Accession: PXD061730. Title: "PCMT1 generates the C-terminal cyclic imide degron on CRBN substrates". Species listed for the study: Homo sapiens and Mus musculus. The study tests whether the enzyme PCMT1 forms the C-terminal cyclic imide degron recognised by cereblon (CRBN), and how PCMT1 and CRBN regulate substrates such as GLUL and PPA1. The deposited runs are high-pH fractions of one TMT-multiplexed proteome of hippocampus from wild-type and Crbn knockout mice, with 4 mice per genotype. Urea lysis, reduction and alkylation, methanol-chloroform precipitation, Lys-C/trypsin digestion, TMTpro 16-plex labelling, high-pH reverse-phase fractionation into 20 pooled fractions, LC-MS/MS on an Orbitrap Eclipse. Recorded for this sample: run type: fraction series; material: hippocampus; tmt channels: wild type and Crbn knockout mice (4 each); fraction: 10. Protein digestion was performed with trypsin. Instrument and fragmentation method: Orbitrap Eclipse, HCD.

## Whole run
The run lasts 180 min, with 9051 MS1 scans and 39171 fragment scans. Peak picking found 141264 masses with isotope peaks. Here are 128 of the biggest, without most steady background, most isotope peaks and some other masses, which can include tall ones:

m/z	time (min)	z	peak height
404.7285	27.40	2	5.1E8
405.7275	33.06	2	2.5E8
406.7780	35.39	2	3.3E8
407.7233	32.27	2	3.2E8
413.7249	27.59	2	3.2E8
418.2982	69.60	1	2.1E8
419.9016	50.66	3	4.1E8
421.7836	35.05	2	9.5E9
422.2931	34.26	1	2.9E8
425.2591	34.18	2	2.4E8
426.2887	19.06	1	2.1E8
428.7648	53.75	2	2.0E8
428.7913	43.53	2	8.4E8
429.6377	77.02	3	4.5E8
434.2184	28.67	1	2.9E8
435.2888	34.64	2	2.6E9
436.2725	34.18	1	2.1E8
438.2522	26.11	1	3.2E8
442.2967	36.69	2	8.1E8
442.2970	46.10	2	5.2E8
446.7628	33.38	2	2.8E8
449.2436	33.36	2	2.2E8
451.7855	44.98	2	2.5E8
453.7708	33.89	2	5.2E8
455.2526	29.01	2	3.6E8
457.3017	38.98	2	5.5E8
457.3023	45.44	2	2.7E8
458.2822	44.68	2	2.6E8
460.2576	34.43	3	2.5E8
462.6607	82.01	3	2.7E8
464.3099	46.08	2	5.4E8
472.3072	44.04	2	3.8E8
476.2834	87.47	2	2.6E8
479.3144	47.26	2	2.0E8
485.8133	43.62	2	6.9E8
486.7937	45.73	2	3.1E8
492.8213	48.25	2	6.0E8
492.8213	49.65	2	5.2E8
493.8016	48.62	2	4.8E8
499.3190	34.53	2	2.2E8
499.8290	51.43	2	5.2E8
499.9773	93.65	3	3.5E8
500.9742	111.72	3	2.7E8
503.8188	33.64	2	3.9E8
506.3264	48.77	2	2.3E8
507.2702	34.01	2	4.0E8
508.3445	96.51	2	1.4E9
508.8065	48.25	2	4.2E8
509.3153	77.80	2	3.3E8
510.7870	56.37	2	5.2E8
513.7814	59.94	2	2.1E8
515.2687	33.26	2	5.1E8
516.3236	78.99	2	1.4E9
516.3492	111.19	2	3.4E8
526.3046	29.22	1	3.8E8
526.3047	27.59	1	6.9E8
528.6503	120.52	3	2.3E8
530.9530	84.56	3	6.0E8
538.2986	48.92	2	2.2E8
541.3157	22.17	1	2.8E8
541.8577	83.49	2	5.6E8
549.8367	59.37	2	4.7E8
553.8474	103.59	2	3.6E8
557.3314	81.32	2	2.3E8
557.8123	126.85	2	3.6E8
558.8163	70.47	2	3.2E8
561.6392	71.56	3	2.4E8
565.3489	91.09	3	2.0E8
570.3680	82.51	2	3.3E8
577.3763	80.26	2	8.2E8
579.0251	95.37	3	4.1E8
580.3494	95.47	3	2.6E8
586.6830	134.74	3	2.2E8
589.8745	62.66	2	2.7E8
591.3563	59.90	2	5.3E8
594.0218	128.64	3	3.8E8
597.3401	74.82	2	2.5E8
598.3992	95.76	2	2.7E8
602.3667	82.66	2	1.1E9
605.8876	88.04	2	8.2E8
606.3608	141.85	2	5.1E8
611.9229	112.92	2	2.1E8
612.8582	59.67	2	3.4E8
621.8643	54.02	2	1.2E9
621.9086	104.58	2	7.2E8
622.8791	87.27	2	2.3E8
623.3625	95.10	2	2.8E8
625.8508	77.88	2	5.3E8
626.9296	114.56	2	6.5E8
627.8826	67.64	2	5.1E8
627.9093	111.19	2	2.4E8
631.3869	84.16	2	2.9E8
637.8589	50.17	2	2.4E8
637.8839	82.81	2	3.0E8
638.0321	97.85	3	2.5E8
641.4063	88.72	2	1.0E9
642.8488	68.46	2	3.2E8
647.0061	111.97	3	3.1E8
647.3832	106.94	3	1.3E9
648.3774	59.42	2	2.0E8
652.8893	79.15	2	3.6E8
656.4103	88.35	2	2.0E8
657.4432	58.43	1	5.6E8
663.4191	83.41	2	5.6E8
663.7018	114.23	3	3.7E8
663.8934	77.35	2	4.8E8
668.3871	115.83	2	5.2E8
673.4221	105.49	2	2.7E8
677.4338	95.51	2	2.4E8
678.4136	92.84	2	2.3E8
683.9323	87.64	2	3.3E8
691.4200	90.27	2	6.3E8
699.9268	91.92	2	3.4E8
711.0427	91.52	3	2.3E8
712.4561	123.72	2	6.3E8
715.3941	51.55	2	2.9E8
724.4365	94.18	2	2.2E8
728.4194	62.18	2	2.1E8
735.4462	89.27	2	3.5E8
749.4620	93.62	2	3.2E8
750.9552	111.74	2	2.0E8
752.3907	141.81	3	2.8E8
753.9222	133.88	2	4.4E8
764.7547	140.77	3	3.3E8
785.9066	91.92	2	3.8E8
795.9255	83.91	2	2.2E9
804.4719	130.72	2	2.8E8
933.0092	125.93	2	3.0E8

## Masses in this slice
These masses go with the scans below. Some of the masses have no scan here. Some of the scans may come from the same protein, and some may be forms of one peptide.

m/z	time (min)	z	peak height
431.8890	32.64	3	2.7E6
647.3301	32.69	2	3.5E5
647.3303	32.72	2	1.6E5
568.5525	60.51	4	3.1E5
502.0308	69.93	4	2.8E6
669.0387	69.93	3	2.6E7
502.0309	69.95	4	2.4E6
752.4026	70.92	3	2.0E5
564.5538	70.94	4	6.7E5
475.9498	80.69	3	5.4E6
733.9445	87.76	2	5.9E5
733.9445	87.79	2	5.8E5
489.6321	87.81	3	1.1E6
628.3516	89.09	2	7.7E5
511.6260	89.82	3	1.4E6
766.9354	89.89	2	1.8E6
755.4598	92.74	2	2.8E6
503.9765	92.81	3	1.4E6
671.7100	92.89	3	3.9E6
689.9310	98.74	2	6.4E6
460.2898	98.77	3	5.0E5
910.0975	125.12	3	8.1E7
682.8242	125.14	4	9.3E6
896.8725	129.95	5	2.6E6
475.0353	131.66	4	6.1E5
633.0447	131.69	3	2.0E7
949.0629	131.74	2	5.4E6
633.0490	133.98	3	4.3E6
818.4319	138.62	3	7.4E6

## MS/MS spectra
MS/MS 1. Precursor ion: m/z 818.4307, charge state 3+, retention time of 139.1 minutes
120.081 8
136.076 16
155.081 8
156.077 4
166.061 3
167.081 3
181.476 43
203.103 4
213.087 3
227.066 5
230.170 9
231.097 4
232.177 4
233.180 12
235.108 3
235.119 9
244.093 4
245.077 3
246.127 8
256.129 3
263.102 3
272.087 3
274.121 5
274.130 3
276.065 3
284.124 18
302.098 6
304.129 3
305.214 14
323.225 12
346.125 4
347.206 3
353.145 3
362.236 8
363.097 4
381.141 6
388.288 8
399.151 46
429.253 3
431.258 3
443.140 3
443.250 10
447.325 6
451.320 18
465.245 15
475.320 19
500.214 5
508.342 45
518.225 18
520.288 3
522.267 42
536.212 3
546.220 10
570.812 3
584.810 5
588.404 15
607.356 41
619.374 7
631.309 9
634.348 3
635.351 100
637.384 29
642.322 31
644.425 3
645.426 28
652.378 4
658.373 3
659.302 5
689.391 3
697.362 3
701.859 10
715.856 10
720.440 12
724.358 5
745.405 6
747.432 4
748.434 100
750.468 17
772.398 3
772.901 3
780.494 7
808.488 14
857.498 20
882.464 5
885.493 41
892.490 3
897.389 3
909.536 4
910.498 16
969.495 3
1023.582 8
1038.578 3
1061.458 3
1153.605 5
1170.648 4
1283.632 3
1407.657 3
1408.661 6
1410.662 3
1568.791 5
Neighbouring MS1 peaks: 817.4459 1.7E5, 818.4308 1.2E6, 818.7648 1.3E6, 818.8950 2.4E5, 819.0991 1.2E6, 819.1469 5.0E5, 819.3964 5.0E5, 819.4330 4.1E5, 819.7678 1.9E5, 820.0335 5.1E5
Possible peptides:
* [TMTpro]-C[Carbamidomethyl]GILHPGEDFLC[Carbamidomethyl]LEGK[TMTpro] | 50%
* [TMTpro]-C[Carbamidomethyl]GIIHPGEDFLC[Carbamidomethyl]LEGK[TMTpro] | 50%
These differ only by I and L, which have the same mass.
From: Plasma membrane calcium-transporting ATPase 2 (Atp2b2, Q9R0K7) (or a close relative)
Matched peaks (top candidate): 451.320 (y1), 508.342 (y2), 637.384 (y3), 750.468 (y4), 910.498 (y5), 1023.582 (y6), 1170.648 (y7), 1568.791 (y11), 465.245 (b1), 522.267 (b2), 635.351 (b3), 748.434 (b4), 885.493 (b5), 443.250 (b5++), 520.288 (b7++), 584.810 (b8++), 1283.632 (b9), 642.322 (b9++), 715.856 (b10++), 772.398 (b11++), 619.374 (y3-H2O), 892.490 (y5-H2O), 607.356 (a3), 720.440 (a4), 857.498 (a5), 155.081 (internal PG), 227.066 (internal ED-H2O), 235.108 (internal DF-CO), 235.119 (internal HP), 245.077 (internal ED), 246.127 (internal LC[Carbamidomethyl]-CO), 263.102 (internal DF), 274.121 (internal LC[Carbamidomethyl]), 284.124 (internal PGE), 302.098 (internal GED), 399.151 (internal PGED), 546.220 (internal PGEDF), 659.302 (internal PGEDFL), 120.081 (immonium F), 305.214 (tag ion), 772.901 (b11++ isotope)

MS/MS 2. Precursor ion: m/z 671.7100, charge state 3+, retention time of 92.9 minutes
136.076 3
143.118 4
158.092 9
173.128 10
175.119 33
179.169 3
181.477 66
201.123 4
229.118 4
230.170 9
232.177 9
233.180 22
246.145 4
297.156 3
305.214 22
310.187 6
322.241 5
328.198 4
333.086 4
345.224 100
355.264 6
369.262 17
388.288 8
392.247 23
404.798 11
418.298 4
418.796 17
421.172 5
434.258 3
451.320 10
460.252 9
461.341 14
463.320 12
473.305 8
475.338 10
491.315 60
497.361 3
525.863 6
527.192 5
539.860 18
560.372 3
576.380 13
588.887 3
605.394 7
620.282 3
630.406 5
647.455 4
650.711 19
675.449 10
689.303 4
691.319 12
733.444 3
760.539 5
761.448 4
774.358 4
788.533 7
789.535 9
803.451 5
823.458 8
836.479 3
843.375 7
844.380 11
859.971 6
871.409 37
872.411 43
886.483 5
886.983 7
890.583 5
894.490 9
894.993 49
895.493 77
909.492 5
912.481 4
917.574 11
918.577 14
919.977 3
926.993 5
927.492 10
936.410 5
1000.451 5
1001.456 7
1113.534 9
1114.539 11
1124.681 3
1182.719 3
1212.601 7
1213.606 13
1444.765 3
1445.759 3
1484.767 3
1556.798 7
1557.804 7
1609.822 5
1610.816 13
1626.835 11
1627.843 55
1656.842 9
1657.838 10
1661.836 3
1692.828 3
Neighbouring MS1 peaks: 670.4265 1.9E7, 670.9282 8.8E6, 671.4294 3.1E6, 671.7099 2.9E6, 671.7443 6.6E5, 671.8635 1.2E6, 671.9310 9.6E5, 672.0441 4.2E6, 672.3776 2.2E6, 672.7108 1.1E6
Possible peptides:
* [TMTpro]-K[TMTpro]VIEPM[Oxidation]AC[Carbamidomethyl]DGLR | 99%
From: Plasma membrane calcium-transporting ATPase 2 (Atp2b2, Q9R0K7)
Matched peaks: 175.119 (y1), 345.224 (y3), 460.252 (y4), 620.282 (y5), 691.319 (y6), 369.262 (b1++), 418.796 (b2++), 475.338 (b3++), 539.860 (b4++), 158.092 (y1-NH3), 328.198 (y3-NH3), 774.358 (y7-CH4SO), 871.409 (y8-CH4SO), 1000.451 (y9-CH4SO), 1113.534 (y10-CH4SO), 1212.601 (y11-CH4SO), 305.214 (tag ion), 1114.539 (y10-CH4SO isotope)

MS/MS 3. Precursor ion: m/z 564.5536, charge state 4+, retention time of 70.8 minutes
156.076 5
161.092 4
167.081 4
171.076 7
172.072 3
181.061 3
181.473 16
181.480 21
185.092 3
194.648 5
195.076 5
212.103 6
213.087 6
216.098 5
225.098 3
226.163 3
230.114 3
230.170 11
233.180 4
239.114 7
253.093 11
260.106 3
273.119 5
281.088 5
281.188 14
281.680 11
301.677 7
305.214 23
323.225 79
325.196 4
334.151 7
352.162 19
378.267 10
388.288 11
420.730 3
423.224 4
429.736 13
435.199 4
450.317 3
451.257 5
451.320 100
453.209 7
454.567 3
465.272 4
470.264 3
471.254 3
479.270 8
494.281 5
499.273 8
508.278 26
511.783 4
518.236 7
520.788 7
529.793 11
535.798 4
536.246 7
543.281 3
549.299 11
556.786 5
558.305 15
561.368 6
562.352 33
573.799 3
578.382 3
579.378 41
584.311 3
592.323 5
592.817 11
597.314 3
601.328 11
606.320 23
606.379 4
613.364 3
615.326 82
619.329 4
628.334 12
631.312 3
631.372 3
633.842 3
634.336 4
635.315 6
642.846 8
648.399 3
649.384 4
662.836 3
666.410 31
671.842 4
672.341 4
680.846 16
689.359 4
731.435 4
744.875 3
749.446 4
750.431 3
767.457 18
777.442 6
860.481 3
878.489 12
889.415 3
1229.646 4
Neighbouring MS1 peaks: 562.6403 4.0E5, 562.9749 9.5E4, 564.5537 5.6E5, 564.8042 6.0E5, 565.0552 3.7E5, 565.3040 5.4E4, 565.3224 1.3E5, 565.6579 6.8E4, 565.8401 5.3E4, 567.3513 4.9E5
Possible peptides:
* [TMTpro]-VDHTTVTGNMQTSQK[TMTpro] | 99%
From: G protein-regulated inducer of neurite outgrowth 1 (Gprin1, Q3UNH4)
Matched peaks: 451.320 (y1), 226.163 (y1++), 579.378 (y2), 666.410 (y3), 767.457 (y4), 429.736 (b5++), 479.270 (b6++), 529.793 (b7++), 558.305 (b8++), 1229.646 (b9), 615.326 (b9++), 680.846 (b10++), 744.875 (b11++), 561.368 (y2-H2O), 562.352 (y2-NH3), 281.680 (y2-NH3++), 648.399 (y3-H2O), 649.384 (y3-NH3), 325.196 (y3-NH3++), 749.446 (y4-H2O), 750.431 (y4-NH3), 878.489 (y5-NH3), 420.730 (b5-H2O++), 470.264 (b6-H2O++), 520.788 (b7-H2O++), 549.299 (b8-H2O++), 606.320 (b9-H2O++), 671.842 (b10-H2O++), 172.072 (internal GN), 212.103 (internal QT-H2O), 216.098 (internal SQ), 225.098 (internal DH-CO), 230.114 (internal QT), 239.114 (internal HT), 253.093 (internal DH), 260.106 (internal MQ), 273.119 (internal TGN), 305.214 (tag ion), 672.341 (b10-H2O++ isotope)

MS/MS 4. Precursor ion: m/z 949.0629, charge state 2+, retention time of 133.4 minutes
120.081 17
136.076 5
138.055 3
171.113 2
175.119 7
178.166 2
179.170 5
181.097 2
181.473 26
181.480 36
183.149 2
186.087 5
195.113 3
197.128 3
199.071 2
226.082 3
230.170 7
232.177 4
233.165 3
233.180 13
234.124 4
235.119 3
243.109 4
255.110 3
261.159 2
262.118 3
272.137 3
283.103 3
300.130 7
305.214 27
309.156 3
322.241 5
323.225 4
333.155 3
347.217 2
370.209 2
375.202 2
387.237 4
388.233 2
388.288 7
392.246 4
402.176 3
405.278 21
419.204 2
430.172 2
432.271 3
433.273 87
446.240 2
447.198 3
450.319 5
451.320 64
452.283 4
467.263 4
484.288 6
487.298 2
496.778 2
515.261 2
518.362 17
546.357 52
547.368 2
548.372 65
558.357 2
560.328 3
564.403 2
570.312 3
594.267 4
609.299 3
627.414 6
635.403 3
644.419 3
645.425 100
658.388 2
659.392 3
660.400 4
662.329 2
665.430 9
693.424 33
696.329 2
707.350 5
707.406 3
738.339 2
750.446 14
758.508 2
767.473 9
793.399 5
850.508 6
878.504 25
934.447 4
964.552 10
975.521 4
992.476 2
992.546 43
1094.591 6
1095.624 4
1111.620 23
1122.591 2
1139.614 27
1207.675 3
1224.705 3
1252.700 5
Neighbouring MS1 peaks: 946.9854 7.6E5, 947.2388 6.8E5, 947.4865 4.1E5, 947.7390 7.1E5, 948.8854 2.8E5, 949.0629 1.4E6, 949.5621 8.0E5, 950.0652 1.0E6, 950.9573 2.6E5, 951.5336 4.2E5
Possible peptides:
* [TMTpro]-QIFGQNFIPPK[TMTpro] | 99%
From: Plasma membrane calcium-transporting ATPase 2 (Atp2b2, Q9R0K7)
Matched peaks: 451.320 (y1), 548.372 (y2), 645.425 (y3), 758.508 (y4), 433.273 (b1), 546.357 (b2), 693.424 (b3), 750.446 (b4), 878.504 (b5), 992.546 (b6), 1139.614 (b7), 1252.700 (b8), 627.414 (y3-H2O), 975.521 (b6-NH3), 1122.591 (b7-NH3), 405.278 (a1), 518.362 (a2), 665.430 (a3), 850.508 (a5), 964.552 (a6), 1111.620 (a7), 1224.705 (a8), 186.087 (internal GQ), 195.113 (internal PP), 233.165 (internal IF-CO), 234.124 (internal NF-CO), 243.109 (internal QN), 261.159 (internal IF), 262.118 (internal NF), 300.130 (internal GQN), 333.155 (internal FGQ), 375.202 (internal NFI), 446.240 (internal IFGQ), 447.198 (internal FGQN), 120.081 (immonium F), 305.214 (tag ion)

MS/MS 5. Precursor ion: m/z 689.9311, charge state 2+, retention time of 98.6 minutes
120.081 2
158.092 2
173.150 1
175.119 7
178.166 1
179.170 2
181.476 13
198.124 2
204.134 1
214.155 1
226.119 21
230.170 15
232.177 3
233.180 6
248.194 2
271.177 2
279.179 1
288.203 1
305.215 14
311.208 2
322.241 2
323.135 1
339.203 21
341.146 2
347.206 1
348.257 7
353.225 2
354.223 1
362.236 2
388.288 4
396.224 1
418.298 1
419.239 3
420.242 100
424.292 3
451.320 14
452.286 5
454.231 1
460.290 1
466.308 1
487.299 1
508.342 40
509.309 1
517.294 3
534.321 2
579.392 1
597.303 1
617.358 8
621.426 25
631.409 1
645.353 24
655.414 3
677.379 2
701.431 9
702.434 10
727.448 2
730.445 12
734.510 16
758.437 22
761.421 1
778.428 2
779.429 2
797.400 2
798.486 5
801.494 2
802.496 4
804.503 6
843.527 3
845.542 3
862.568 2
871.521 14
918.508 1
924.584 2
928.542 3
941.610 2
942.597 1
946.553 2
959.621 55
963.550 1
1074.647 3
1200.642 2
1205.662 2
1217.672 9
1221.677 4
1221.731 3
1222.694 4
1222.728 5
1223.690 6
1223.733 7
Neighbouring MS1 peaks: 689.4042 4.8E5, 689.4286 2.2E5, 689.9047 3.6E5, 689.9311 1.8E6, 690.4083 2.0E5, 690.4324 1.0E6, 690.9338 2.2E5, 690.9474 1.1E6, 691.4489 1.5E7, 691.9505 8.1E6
Possible peptides:
* [TMTpro]-DPQLLGK[TMTpro] | 99%
From: G protein-regulated inducer of neurite outgrowth 1 (Gprin1, Q3UNH4) (or a close relative)
Matched peaks: 451.320 (y1), 508.342 (y2), 621.426 (y3), 734.510 (y4), 862.568 (y5), 959.621 (y6), 420.242 (b1), 517.294 (b2), 645.353 (b3), 758.437 (b4), 871.521 (b5), 928.542 (b6), 845.542 (y5-NH3), 942.597 (y6-NH3), 617.358 (a3), 730.445 (a4), 843.527 (a5), 198.124 (internal PQ-CO), 226.119 (internal PQ), 339.203 (internal PQL), 452.286 (internal PQLL), 509.309 (internal PQLLG), 305.215 (tag ion)
Further peaks fit a co-eluting peptide: [TMTpro]-GVTDTLAQIR, 2+, precursor 689.40. Ions: 175.119 (y1), 288.203 (y2), 487.299 (y4), 677.379 (b4), 701.431 (y6), 778.428 (b5)

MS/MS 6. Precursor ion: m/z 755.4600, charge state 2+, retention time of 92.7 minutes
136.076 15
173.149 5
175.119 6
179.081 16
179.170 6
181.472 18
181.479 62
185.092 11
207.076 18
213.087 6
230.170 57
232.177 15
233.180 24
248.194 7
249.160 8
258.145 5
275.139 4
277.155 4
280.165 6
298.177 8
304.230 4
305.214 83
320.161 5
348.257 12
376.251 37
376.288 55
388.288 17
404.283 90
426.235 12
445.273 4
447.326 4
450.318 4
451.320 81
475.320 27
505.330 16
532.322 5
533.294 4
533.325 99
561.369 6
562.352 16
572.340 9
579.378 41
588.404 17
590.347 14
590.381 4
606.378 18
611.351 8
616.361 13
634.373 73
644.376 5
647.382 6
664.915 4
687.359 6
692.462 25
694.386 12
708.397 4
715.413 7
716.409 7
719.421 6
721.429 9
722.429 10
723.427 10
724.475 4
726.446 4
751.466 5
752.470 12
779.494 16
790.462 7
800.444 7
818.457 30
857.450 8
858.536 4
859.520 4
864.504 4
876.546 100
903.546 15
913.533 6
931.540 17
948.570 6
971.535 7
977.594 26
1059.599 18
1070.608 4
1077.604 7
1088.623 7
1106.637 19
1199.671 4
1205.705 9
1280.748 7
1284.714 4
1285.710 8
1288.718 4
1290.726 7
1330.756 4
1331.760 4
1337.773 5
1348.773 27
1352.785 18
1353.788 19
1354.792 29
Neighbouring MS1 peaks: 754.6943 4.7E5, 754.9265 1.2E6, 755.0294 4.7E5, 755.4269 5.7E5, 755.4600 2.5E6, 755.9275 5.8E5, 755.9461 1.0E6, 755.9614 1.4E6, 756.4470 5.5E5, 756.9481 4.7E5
Possible peptides:
* [TMTpro]-VETPSLQK[TMTpro] | 99%
From: G protein-regulated inducer of neurite outgrowth 1 (Gprin1, Q3UNH4)
Matched peaks: 451.320 (y1), 579.378 (y2), 692.462 (y3), 779.494 (y4), 876.546 (y5), 977.594 (y6), 1106.637 (y7), 404.283 (b1), 533.325 (b2), 634.373 (b3), 818.457 (b5), 931.540 (b6), 1059.599 (b7), 561.369 (y2-H2O), 562.352 (y2-NH3), 858.536 (y5-H2O), 859.520 (y5-NH3), 1088.623 (y7-H2O), 616.361 (b3-H2O), 800.444 (b5-H2O), 913.533 (b6-H2O), 376.288 (a1), 505.330 (a2), 606.378 (a3), 790.462 (a5), 903.546 (a6), 185.092 (internal PS), 280.165 (internal PSL-H2O), 298.177 (internal PSL), 426.235 (internal PSLQ), 305.214 (tag ion)

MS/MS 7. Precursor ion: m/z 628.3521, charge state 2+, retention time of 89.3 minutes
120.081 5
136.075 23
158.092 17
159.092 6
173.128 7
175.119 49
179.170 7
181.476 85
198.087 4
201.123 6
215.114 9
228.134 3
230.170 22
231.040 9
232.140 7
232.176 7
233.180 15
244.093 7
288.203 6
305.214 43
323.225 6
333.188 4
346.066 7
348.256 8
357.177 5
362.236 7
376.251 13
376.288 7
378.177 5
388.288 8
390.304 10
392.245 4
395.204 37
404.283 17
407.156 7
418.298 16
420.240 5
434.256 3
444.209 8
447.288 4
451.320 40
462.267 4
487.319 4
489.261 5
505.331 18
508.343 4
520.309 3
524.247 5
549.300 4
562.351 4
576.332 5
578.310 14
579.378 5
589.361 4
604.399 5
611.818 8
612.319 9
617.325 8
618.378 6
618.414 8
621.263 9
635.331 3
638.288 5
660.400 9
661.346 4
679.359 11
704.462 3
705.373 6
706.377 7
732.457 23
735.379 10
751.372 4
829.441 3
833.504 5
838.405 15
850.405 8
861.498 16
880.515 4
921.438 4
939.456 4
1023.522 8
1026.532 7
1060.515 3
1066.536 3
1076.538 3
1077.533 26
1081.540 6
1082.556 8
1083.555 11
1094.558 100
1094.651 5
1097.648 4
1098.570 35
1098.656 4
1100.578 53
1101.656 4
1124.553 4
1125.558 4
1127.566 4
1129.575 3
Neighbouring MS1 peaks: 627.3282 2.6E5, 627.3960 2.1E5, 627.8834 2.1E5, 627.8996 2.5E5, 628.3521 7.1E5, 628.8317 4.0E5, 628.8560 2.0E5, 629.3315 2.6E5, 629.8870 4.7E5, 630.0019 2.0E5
Possible peptides:
* [TMTpro]-LSLNEYGR | 99%
From: Phospholipid-transporting ATPase ABCA3 (Abca3, Q8R420)
Matched peaks: 175.119 (y1), 232.140 (y2), 395.204 (y3), 524.247 (y4), 638.288 (y5), 751.372 (y6), 838.405 (y7), 418.298 (b1), 505.331 (b2), 618.414 (b3), 732.457 (b4), 861.498 (b5), 158.092 (y1-NH3), 215.114 (y2-NH3), 378.177 (y3-NH3), 621.263 (y5-NH3), 487.319 (b2-H2O), 390.304 (a1), 704.462 (a4), 833.504 (a5), 357.177 (internal LNE), 407.156 (internal NEY), 444.209 (internal SLNE), 136.075 (immonium Y), 305.214 (tag ion)

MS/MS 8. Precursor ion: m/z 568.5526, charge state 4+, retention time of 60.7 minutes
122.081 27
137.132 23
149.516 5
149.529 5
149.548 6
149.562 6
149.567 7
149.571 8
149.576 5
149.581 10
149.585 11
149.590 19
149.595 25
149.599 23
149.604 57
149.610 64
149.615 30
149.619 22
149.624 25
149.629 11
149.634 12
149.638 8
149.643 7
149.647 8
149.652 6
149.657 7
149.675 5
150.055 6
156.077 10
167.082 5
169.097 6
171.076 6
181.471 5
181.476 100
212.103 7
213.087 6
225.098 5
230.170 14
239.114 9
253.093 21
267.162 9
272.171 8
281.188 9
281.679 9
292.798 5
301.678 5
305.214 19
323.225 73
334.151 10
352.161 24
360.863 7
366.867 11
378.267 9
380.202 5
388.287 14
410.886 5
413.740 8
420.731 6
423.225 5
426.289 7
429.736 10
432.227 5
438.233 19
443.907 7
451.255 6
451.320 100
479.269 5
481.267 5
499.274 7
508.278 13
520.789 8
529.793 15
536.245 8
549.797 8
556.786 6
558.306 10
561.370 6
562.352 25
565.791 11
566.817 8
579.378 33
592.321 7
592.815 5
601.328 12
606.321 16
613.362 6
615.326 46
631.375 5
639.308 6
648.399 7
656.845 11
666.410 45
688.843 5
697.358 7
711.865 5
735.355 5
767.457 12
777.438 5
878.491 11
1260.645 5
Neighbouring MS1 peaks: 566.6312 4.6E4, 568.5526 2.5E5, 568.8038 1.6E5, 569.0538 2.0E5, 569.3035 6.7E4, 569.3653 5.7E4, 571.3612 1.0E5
Compared with scan 3, this peptide measures about 16.00 Da heavier. Recurring here: scan 3's b6++, b7++, b8++, b9++, y1, y2, y3 and y4. Shifted by that mass, divided by the ion's charge: that scan's b10++ to 688.843.
Possible peptides:
* [TMTpro]-VDHTTVTGNM[Oxidation]QTSQK[TMTpro] | 99%
From: G protein-regulated inducer of neurite outgrowth 1 (Gprin1, Q3UNH4)
Matched peaks: 451.320 (y1), 579.378 (y2), 666.410 (y3), 767.457 (y4), 429.736 (b5++), 479.269 (b6++), 529.793 (b7++), 558.306 (b8++), 615.326 (b9++), 688.843 (b10++), 561.370 (y2-H2O), 562.352 (y2-NH3), 281.679 (y2-NH3++), 648.399 (y3-H2O), 878.491 (y5-NH3), 420.731 (b5-H2O++), 520.789 (b7-H2O++), 606.321 (b9-H2O++), 305.214 (tag ion)

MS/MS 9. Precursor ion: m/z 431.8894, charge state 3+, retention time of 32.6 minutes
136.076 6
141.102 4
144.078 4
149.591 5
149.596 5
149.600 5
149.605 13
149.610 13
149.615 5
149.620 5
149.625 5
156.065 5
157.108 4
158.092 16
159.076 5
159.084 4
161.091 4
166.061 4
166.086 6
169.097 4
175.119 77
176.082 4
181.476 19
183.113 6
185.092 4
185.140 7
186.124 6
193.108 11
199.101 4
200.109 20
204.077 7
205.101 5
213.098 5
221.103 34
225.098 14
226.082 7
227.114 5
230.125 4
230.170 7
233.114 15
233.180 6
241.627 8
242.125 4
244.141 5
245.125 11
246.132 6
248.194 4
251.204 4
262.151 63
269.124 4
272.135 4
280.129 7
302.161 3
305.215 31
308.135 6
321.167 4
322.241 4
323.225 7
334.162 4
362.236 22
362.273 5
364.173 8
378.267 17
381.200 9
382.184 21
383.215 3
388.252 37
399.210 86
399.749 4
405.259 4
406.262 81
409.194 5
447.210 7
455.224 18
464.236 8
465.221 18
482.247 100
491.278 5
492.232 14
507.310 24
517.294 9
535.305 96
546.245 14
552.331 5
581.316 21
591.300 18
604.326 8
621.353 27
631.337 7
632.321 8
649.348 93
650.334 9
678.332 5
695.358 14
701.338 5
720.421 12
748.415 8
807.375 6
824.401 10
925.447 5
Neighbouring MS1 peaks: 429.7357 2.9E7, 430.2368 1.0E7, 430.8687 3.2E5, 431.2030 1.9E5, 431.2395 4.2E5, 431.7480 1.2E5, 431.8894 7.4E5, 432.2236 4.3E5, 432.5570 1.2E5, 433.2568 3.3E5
Possible peptides:
* [TMTpro]-TENVM[Oxidation]HSR | 99%
From: G protein-regulated inducer of neurite outgrowth 1 (Gprin1, Q3UNH4)
Matched peaks: 175.119 (y1), 262.151 (y2), 399.210 (y3), 200.109 (y3++), 546.245 (y4), 406.262 (b1), 535.305 (b2), 649.348 (b3), 748.415 (b4), 157.108 (y1-H2O), 158.092 (y1-NH3), 244.141 (y2-H2O), 245.125 (y2-NH3), 381.200 (y3-H2O), 382.184 (y3-NH3), 482.247 (y4-CH4SO), 581.316 (y5-CH4SO), 695.358 (y6-CH4SO), 824.401 (y7-CH4SO), 517.294 (b2-H2O), 631.337 (b3-H2O), 632.321 (b3-NH3), 378.267 (a1), 507.310 (a2), 621.353 (a3), 720.421 (a4), 225.098 (internal HS), 305.215 (tag ion)

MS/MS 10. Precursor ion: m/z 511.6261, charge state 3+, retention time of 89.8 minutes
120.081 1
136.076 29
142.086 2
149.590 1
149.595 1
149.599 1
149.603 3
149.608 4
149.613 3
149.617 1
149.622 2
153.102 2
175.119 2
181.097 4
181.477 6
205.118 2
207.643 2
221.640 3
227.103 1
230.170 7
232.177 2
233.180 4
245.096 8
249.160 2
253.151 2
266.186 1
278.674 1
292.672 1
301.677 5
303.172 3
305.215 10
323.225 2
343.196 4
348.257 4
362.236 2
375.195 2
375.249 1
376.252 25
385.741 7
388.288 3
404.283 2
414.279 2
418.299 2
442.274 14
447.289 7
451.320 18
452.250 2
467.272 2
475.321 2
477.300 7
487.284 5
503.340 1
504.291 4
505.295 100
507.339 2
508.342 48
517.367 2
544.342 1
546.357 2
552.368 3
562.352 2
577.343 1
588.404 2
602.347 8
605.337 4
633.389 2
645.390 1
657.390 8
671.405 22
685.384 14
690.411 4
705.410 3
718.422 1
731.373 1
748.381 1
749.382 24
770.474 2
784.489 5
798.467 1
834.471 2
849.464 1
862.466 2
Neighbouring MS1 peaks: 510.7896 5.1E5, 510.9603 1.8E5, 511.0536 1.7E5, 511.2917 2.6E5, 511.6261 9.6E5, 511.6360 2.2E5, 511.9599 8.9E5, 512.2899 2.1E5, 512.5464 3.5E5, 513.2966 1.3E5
Possible peptides:
* [TMTpro]-AEPM[Oxidation]IYGK[TMTpro] | 99%
From: G protein-regulated inducer of neurite outgrowth 1 (Gprin1, Q3UNH4)
Matched peaks: 451.320 (y1), 508.342 (y2), 671.405 (y3), 784.489 (y4), 376.252 (b1), 505.295 (b2), 602.347 (b3), 749.382 (b4), 862.466 (b5), 487.284 (b2-H2O), 685.384 (b4-CH4SO), 731.373 (b4-H2O), 798.467 (b5-CH4SO), 348.257 (a1), 477.300 (a2), 834.471 (a5), 227.103 (internal EP), 245.096 (internal PM[Oxidation]), 136.076 (immonium Y), 305.215 (tag ion)

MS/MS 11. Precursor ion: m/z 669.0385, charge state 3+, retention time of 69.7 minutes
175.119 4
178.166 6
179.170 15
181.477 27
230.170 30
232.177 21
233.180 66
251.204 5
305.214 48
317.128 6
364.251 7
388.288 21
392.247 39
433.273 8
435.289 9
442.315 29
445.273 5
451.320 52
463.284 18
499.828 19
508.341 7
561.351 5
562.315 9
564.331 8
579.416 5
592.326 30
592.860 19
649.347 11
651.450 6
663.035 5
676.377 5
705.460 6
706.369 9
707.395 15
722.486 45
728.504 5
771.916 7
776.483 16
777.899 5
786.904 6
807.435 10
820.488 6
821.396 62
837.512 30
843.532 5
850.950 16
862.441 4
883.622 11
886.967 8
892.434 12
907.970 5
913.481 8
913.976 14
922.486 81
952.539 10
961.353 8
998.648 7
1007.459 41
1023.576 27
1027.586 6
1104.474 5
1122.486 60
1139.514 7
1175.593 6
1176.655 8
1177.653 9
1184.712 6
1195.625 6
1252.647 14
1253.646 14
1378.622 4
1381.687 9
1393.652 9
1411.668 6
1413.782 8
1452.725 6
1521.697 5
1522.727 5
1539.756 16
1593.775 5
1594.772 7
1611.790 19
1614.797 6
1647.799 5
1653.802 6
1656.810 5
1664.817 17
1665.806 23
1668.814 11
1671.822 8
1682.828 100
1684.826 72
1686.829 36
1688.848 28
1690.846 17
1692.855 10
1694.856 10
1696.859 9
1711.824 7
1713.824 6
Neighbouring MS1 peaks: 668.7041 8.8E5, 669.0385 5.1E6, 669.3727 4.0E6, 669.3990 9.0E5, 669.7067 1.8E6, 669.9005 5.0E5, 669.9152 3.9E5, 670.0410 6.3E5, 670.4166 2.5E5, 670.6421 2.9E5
Possible peptides:
* [TMTpro]-SAEGGDADDK[TMTpro]K[TMTpro] | 99%
From: Plasma membrane calcium-transporting ATPase 2 (Atp2b2, Q9R0K7)
Matched peaks: 451.320 (y1), 883.622 (y2), 442.315 (y2++), 998.648 (y3), 499.828 (y3++), 1184.712 (y5), 592.860 (y5++), 1413.782 (y8), 707.395 (y8++), 771.916 (y9++), 807.435 (y10++), 392.247 (b1), 463.284 (b2), 592.326 (b3), 649.347 (b4), 706.369 (b5), 821.396 (b6), 892.434 (b7), 1007.459 (b8), 1122.486 (b9), 777.899 (b10++), 445.273 (b2-H2O), 1104.474 (b9-H2O), 364.251 (a1), 435.289 (a2), 564.331 (a3), 663.035 (prec-H2O+++), 305.214 (tag ion)

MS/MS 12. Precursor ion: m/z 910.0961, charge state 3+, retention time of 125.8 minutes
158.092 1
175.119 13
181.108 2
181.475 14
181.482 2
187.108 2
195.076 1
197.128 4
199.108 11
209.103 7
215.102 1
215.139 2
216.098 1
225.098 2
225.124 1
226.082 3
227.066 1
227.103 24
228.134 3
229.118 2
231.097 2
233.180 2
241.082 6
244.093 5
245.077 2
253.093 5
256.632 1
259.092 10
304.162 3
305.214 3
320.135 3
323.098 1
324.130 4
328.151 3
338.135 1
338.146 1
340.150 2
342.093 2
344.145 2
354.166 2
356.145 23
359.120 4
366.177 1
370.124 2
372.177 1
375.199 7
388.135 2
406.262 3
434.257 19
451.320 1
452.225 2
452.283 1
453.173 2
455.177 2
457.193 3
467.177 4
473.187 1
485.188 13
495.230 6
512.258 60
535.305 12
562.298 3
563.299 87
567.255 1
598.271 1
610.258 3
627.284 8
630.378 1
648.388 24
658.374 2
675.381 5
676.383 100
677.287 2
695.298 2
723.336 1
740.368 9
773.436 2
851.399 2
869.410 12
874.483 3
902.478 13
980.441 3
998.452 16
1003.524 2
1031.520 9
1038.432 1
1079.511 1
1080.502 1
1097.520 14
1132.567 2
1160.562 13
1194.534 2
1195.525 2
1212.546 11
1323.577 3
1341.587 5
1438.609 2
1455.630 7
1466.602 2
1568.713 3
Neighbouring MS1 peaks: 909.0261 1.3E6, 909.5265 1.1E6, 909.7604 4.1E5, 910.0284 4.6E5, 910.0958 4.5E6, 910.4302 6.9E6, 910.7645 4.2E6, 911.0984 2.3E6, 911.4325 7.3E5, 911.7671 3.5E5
Possible peptides:
* [TMTpro]-EEIPEEELNEDVEEIDHAER | 99%
From: Plasma membrane calcium-transporting ATPase 2 (Atp2b2, Q9R0K7)
Matched peaks: 175.119 (y1), 304.162 (y2), 375.199 (y3), 512.258 (y4), 256.632 (y4++), 627.284 (y5), 740.368 (y6), 869.410 (y7), 998.452 (y8), 1097.520 (y9), 1212.546 (y10), 1341.587 (y11), 1455.630 (y12), 1568.713 (y13), 434.257 (b1), 563.299 (b2), 676.383 (b3), 773.436 (b4), 902.478 (b5), 1031.520 (b6), 1160.562 (b7), 158.092 (y1-NH3), 495.230 (y4-NH3), 610.258 (y5-NH3), 723.336 (y6-NH3), 851.399 (y7-H2O), 980.441 (y8-H2O), 1079.511 (y9-H2O), 1080.502 (y9-NH3), 1194.534 (y10-H2O), 1195.525 (y10-NH3), 1323.577 (y11-H2O), 1438.609 (y12-NH3), 658.374 (b3-H2O), 406.262 (a1), 535.305 (a2), 648.388 (a3), 874.483 (a5), 1003.524 (a6), 1132.567 (a7), 181.108 (internal HA-CO), 187.108 (internal DV-CO), 199.108 (internal PE-CO), 209.103 (internal HA), 215.102 (internal DV), 216.098 (internal NE-CO), 225.098 (internal DH-CO), 226.082 (internal NE-H2O), 227.066 (internal ED-H2O), 227.103 (internal PE), 228.134 (internal LN), 229.118 (internal VE), 231.097 (internal EE-CO), 241.082 (internal EE-H2O), 244.093 (internal NE), 245.077 (internal ED), 253.093 (internal DH), 259.092 (internal EE), 320.135 (internal HAE-H2O), 324.130 (internal DHA), 338.135 (internal PEE-H2O), 338.146 (internal HAE), 344.145 (internal EDV), 354.166 (internal EEL-H2O), 356.145 (internal PEE), 359.120 (internal NED), 366.177 (internal IDH), 370.124 (internal EEE-H2O), 372.177 (internal EEL), 388.135 (internal EEE), 453.173 (internal DHAE), 473.187 (internal EDVE), 485.188 (internal PEEE), 598.271 (internal PEEEL), 305.214 (tag ion)

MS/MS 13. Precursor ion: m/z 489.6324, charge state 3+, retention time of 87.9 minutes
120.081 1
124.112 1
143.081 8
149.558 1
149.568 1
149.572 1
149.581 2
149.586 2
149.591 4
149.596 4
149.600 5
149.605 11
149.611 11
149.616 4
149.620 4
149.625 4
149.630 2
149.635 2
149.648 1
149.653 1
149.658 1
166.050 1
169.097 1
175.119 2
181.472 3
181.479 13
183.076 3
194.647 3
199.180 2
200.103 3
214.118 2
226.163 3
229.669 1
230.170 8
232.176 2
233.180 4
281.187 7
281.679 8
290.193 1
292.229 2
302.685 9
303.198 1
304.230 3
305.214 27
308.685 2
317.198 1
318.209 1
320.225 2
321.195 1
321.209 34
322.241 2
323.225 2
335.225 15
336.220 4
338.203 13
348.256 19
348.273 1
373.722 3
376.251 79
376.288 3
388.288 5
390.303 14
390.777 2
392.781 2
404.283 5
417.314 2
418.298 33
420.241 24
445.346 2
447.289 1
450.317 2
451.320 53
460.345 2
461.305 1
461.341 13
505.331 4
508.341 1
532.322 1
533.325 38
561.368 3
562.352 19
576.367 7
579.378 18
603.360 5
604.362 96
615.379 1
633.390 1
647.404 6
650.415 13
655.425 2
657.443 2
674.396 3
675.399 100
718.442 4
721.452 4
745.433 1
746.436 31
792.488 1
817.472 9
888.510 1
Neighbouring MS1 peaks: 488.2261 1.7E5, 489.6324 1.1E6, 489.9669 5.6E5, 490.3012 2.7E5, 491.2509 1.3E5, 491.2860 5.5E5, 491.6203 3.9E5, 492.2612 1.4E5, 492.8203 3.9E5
Possible peptides:
* [TMTpro]-DLAAAAAQK[TMTpro] | 99%
From: G protein-regulated inducer of neurite outgrowth 1 (Gprin1, Q3UNH4)
Matched peaks: 451.320 (y1), 226.163 (y1++), 579.378 (y2), 290.193 (y2++), 650.415 (y3), 721.452 (y4), 792.488 (y5), 420.241 (b1), 533.325 (b2), 604.362 (b3), 675.399 (b4), 746.436 (b5), 817.472 (b6), 888.510 (b7), 561.368 (y2-H2O), 562.352 (y2-NH3), 281.679 (y2-NH3++), 633.390 (y3-NH3), 317.198 (y3-NH3++), 505.331 (a2), 576.367 (a3), 647.404 (a4), 718.442 (a5), 143.081 (internal AA), 200.103 (internal AQ), 214.118 (internal AAA), 305.214 (tag ion)

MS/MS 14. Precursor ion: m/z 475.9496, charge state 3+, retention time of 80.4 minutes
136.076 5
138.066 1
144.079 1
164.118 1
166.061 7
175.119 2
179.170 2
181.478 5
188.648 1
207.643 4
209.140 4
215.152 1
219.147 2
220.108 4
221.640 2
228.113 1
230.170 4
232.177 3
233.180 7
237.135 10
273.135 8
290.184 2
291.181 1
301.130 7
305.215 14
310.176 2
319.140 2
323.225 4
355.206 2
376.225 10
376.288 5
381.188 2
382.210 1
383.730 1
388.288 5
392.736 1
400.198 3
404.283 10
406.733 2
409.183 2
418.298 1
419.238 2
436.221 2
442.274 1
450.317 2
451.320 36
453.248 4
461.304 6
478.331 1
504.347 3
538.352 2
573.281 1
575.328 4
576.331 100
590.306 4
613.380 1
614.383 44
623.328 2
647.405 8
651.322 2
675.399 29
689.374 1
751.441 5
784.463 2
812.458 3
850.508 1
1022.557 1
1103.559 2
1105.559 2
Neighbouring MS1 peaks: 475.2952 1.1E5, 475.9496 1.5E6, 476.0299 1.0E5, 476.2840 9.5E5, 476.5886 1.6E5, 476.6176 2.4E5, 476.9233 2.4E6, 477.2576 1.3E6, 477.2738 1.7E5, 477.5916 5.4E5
Possible peptides:
* [TMTpro]-VGDVHYK[TMTpro] | 99%
From: Plasma membrane calcium-transporting ATPase 2 (Atp2b2, Q9R0K7)
Matched peaks: 451.320 (y1), 614.383 (y2), 751.441 (y3), 376.225 (y3++), 850.508 (y4), 1022.557 (y6), 404.283 (b1), 461.304 (b2), 576.331 (b3), 675.399 (b4), 812.458 (b5), 406.733 (b5++), 376.288 (a1), 647.405 (a4), 784.463 (a5), 209.140 (internal VH-CO), 237.135 (internal VH), 273.135 (internal HY-CO), 301.130 (internal HY), 400.198 (internal VHY), 409.183 (internal GDVH), 136.076 (immonium Y), 305.215 (tag ion)

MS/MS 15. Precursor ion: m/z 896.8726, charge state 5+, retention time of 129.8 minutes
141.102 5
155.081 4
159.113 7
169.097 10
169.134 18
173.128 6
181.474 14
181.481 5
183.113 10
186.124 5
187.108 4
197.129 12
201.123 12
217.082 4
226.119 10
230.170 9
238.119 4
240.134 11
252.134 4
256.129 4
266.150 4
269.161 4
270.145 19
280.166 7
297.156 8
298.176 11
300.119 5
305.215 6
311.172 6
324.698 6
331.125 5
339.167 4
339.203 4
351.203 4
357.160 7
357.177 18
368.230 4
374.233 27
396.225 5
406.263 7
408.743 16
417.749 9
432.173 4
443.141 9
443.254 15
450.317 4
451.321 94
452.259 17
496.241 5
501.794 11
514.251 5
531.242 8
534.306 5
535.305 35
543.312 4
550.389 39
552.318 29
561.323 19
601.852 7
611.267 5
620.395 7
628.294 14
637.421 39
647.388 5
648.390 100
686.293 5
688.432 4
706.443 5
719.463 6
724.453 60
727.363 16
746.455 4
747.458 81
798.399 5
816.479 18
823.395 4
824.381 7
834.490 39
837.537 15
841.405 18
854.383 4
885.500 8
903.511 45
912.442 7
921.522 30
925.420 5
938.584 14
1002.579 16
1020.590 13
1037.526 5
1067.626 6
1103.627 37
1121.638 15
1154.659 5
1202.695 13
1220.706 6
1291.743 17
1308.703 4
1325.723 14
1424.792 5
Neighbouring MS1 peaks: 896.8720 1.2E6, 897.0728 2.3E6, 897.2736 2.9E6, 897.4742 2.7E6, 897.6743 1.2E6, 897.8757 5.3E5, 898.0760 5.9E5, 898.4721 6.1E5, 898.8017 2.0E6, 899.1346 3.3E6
Possible peptides:
* [TMTpro]-TELVSSVTVAPVTSENVNPVC[Carbamidomethyl]SGGAGPAAVGNSETLSSVK[TMTpro] | 99%
From: G protein-regulated inducer of neurite outgrowth 1 (Gprin1, Q3UNH4)
Matched peaks: 451.321 (y1), 550.389 (y2), 637.421 (y3), 724.453 (y4), 837.537 (y5), 938.584 (y6), 1067.626 (y7), 1154.659 (y8), 1325.723 (y10), 1424.792 (y11), 406.263 (b1), 535.305 (b2), 648.390 (b3), 747.458 (b4), 834.490 (b5), 921.522 (b6), 1020.590 (b7), 1121.638 (b8), 1220.706 (b9), 1291.743 (b10), 706.443 (y4-H2O), 1308.703 (y10-NH3), 816.479 (b5-H2O), 903.511 (b6-H2O), 1002.579 (b7-H2O), 1103.627 (b8-H2O), 1202.695 (b9-H2O), 620.395 (a3), 719.463 (a4), 141.102 (internal AP-CO), 155.081 (internal GP), 159.113 (internal VS-CO), 169.097 (internal AP), 169.134 (internal PV-CO), 173.128 (internal VT-CO), 183.113 (internal VT-H2O), 187.108 (internal VS), 197.129 (internal PV), 201.123 (internal VT), 217.082 (internal SE), 226.119 (internal AGP), 240.134 (internal PAA), 280.166 (internal PVT-H2O), 297.156 (internal AGPA), 298.176 (internal PVT), 311.172 (internal VNP), 331.125 (internal SEN), 339.203 (internal PAAV), 357.160 (internal PVC[Carbamidomethyl]), 396.225 (internal PAAVG), 432.173 (internal TSEN), 514.251 (internal PVTSE), 628.294 (internal PVTSEN), 305.215 (tag ion)

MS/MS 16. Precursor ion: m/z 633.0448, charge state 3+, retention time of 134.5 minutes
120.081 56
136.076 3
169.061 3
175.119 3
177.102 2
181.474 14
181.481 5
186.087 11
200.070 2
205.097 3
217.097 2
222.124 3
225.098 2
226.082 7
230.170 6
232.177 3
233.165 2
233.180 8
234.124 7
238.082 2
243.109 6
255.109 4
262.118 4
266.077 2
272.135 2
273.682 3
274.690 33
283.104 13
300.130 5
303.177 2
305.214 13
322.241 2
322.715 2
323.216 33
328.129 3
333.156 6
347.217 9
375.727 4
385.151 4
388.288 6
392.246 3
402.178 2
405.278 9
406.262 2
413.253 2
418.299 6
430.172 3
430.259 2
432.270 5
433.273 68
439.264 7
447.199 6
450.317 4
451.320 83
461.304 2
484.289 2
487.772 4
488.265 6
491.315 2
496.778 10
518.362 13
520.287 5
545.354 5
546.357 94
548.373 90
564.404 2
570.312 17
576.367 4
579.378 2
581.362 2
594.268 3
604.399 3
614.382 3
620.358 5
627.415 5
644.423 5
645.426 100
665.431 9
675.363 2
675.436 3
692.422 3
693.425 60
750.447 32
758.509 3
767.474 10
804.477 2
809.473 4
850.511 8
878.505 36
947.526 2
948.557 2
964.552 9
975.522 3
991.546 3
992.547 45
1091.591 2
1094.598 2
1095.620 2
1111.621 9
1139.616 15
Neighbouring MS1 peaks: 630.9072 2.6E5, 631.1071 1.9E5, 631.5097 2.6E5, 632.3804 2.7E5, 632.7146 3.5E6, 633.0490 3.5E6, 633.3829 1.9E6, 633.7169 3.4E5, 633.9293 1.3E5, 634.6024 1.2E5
The same neutral mass as scan 4, at another charge. The peaks in common include scan 4's b4, b5, b6, b7, y1, y2, y3 and y4.
Possible peptides:
* [TMTpro]-QIFGQNFIPPK[TMTpro] | 99%
From: Plasma membrane calcium-transporting ATPase 2 (Atp2b2, Q9R0K7)
Matched peaks: 451.320 (y1), 548.373 (y2), 274.690 (y2++), 645.426 (y3), 323.216 (y3++), 758.509 (y4), 433.273 (b1), 546.357 (b2), 693.425 (b3), 750.447 (b4), 878.505 (b5), 992.547 (b6), 1139.616 (b7), 627.415 (y3-H2O), 975.522 (b6-NH3), 405.278 (a1), 518.362 (a2), 665.431 (a3), 850.511 (a5), 964.552 (a6), 1111.621 (a7), 177.102 (internal FG-CO), 186.087 (internal GQ), 205.097 (internal FG), 234.124 (internal NF-CO), 243.109 (internal QN), 262.118 (internal NF), 300.130 (internal GQN), 333.156 (internal FGQ), 447.199 (internal FGQN), 120.081 (immonium F), 305.214 (tag ion)
Further peaks fit a co-eluting peptide: [TMTpro]-SVLAETEGILQK[TMTpro], 3+, precursor 632.71. Ions: 491.315 (b2), 579.378 (y2), 604.399 (b3), 675.436 (b4), 804.477 (b5), 1091.591 (b8)

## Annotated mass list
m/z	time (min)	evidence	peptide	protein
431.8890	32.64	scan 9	[TMTpro]-TENVM[Oxidation]HSR	Gprin1
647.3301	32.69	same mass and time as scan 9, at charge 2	[TMTpro]-TENVM[Oxidation]HSR	Gprin1
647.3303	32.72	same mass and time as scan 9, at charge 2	[TMTpro]-TENVM[Oxidation]HSR	Gprin1
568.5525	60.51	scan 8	[TMTpro]-VDHTTVTGNM[Oxidation]QTSQK[TMTpro]	Gprin1
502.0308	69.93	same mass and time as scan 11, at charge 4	[TMTpro]-SAEGGDADDK[TMTpro]K[TMTpro]	Atp2b2
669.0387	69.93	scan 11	[TMTpro]-SAEGGDADDK[TMTpro]K[TMTpro]	Atp2b2
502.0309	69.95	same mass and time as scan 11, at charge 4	[TMTpro]-SAEGGDADDK[TMTpro]K[TMTpro]	Atp2b2
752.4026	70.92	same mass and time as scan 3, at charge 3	[TMTpro]-VDHTTVTGNMQTSQK[TMTpro]	Gprin1
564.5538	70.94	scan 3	[TMTpro]-VDHTTVTGNMQTSQK[TMTpro]	Gprin1
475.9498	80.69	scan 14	[TMTpro]-VGDVHYK[TMTpro]	Atp2b2
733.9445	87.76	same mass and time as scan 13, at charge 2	[TMTpro]-DLAAAAAQK[TMTpro]	Gprin1
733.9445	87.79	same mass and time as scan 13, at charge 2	[TMTpro]-DLAAAAAQK[TMTpro]	Gprin1
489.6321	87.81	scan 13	[TMTpro]-DLAAAAAQK[TMTpro]	Gprin1
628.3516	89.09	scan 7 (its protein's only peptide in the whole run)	[TMTpro]-LSLNEYGR	Abca3 (rests on one peptide)
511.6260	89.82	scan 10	[TMTpro]-AEPM[Oxidation]IYGK[TMTpro]	Gprin1
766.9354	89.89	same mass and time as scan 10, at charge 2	[TMTpro]-AEPM[Oxidation]IYGK[TMTpro]	Gprin1
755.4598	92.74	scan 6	[TMTpro]-VETPSLQK[TMTpro]	Gprin1
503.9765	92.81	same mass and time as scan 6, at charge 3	[TMTpro]-VETPSLQK[TMTpro]	Gprin1
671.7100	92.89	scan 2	[TMTpro]-K[TMTpro]VIEPM[Oxidation]AC[Carbamidomethyl]DGLR	Atp2b2
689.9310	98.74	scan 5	[TMTpro]-DPQLLGK[TMTpro]	Gprin1 (or a close relative)
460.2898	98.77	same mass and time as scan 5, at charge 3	[TMTpro]-DPQLLGK[TMTpro]	Gprin1 (or a close relative)
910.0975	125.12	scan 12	[TMTpro]-EEIPEEELNEDVEEIDHAER	Atp2b2
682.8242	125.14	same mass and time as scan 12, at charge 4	[TMTpro]-EEIPEEELNEDVEEIDHAER	Atp2b2
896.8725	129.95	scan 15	[TMTpro]-TELVSSVTVAPVTSENVNPVC[Carbamidomethyl]SGGAGPAAVGNSETLSSVK[TMTpro]	Gprin1
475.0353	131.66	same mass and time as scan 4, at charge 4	[TMTpro]-QIFGQNFIPPK[TMTpro]	Atp2b2
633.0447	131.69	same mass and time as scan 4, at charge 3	[TMTpro]-QIFGQNFIPPK[TMTpro]	Atp2b2
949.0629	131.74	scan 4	[TMTpro]-QIFGQNFIPPK[TMTpro]	Atp2b2
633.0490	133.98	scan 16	[TMTpro]-QIFGQNFIPPK[TMTpro]	Atp2b2
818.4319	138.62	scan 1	[TMTpro]-C[Carbamidomethyl]GILHPGEDFLC[Carbamidomethyl]LEGK[TMTpro] (I or L uncertain)	Atp2b2 (or a close relative)

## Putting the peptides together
- Scans 1, 2, 4, 11, 12, 14 and 16: 6 peptides of Plasma membrane calcium-transporting ATPase 2 (Atp2b2, Q9R0K7). These scans cover residues 80-90, 319-329, 471-477, 614-625, 700-715 and 1057-1076 of its 1198 residues. 1 of the peptides could also come from a close relative.
- Scans 3, 5, 6, 8, 9, 10, 13 and 15: 7 peptides of G protein-regulated inducer of neurite outgrowth 1 (Gprin1, Q3UNH4). These scans cover residues 138-145, 206-213, 263-302, 304-310, 405-419, 580-587 and 682-690 of its 932 residues. 1 of the peptides could also come from a close relative.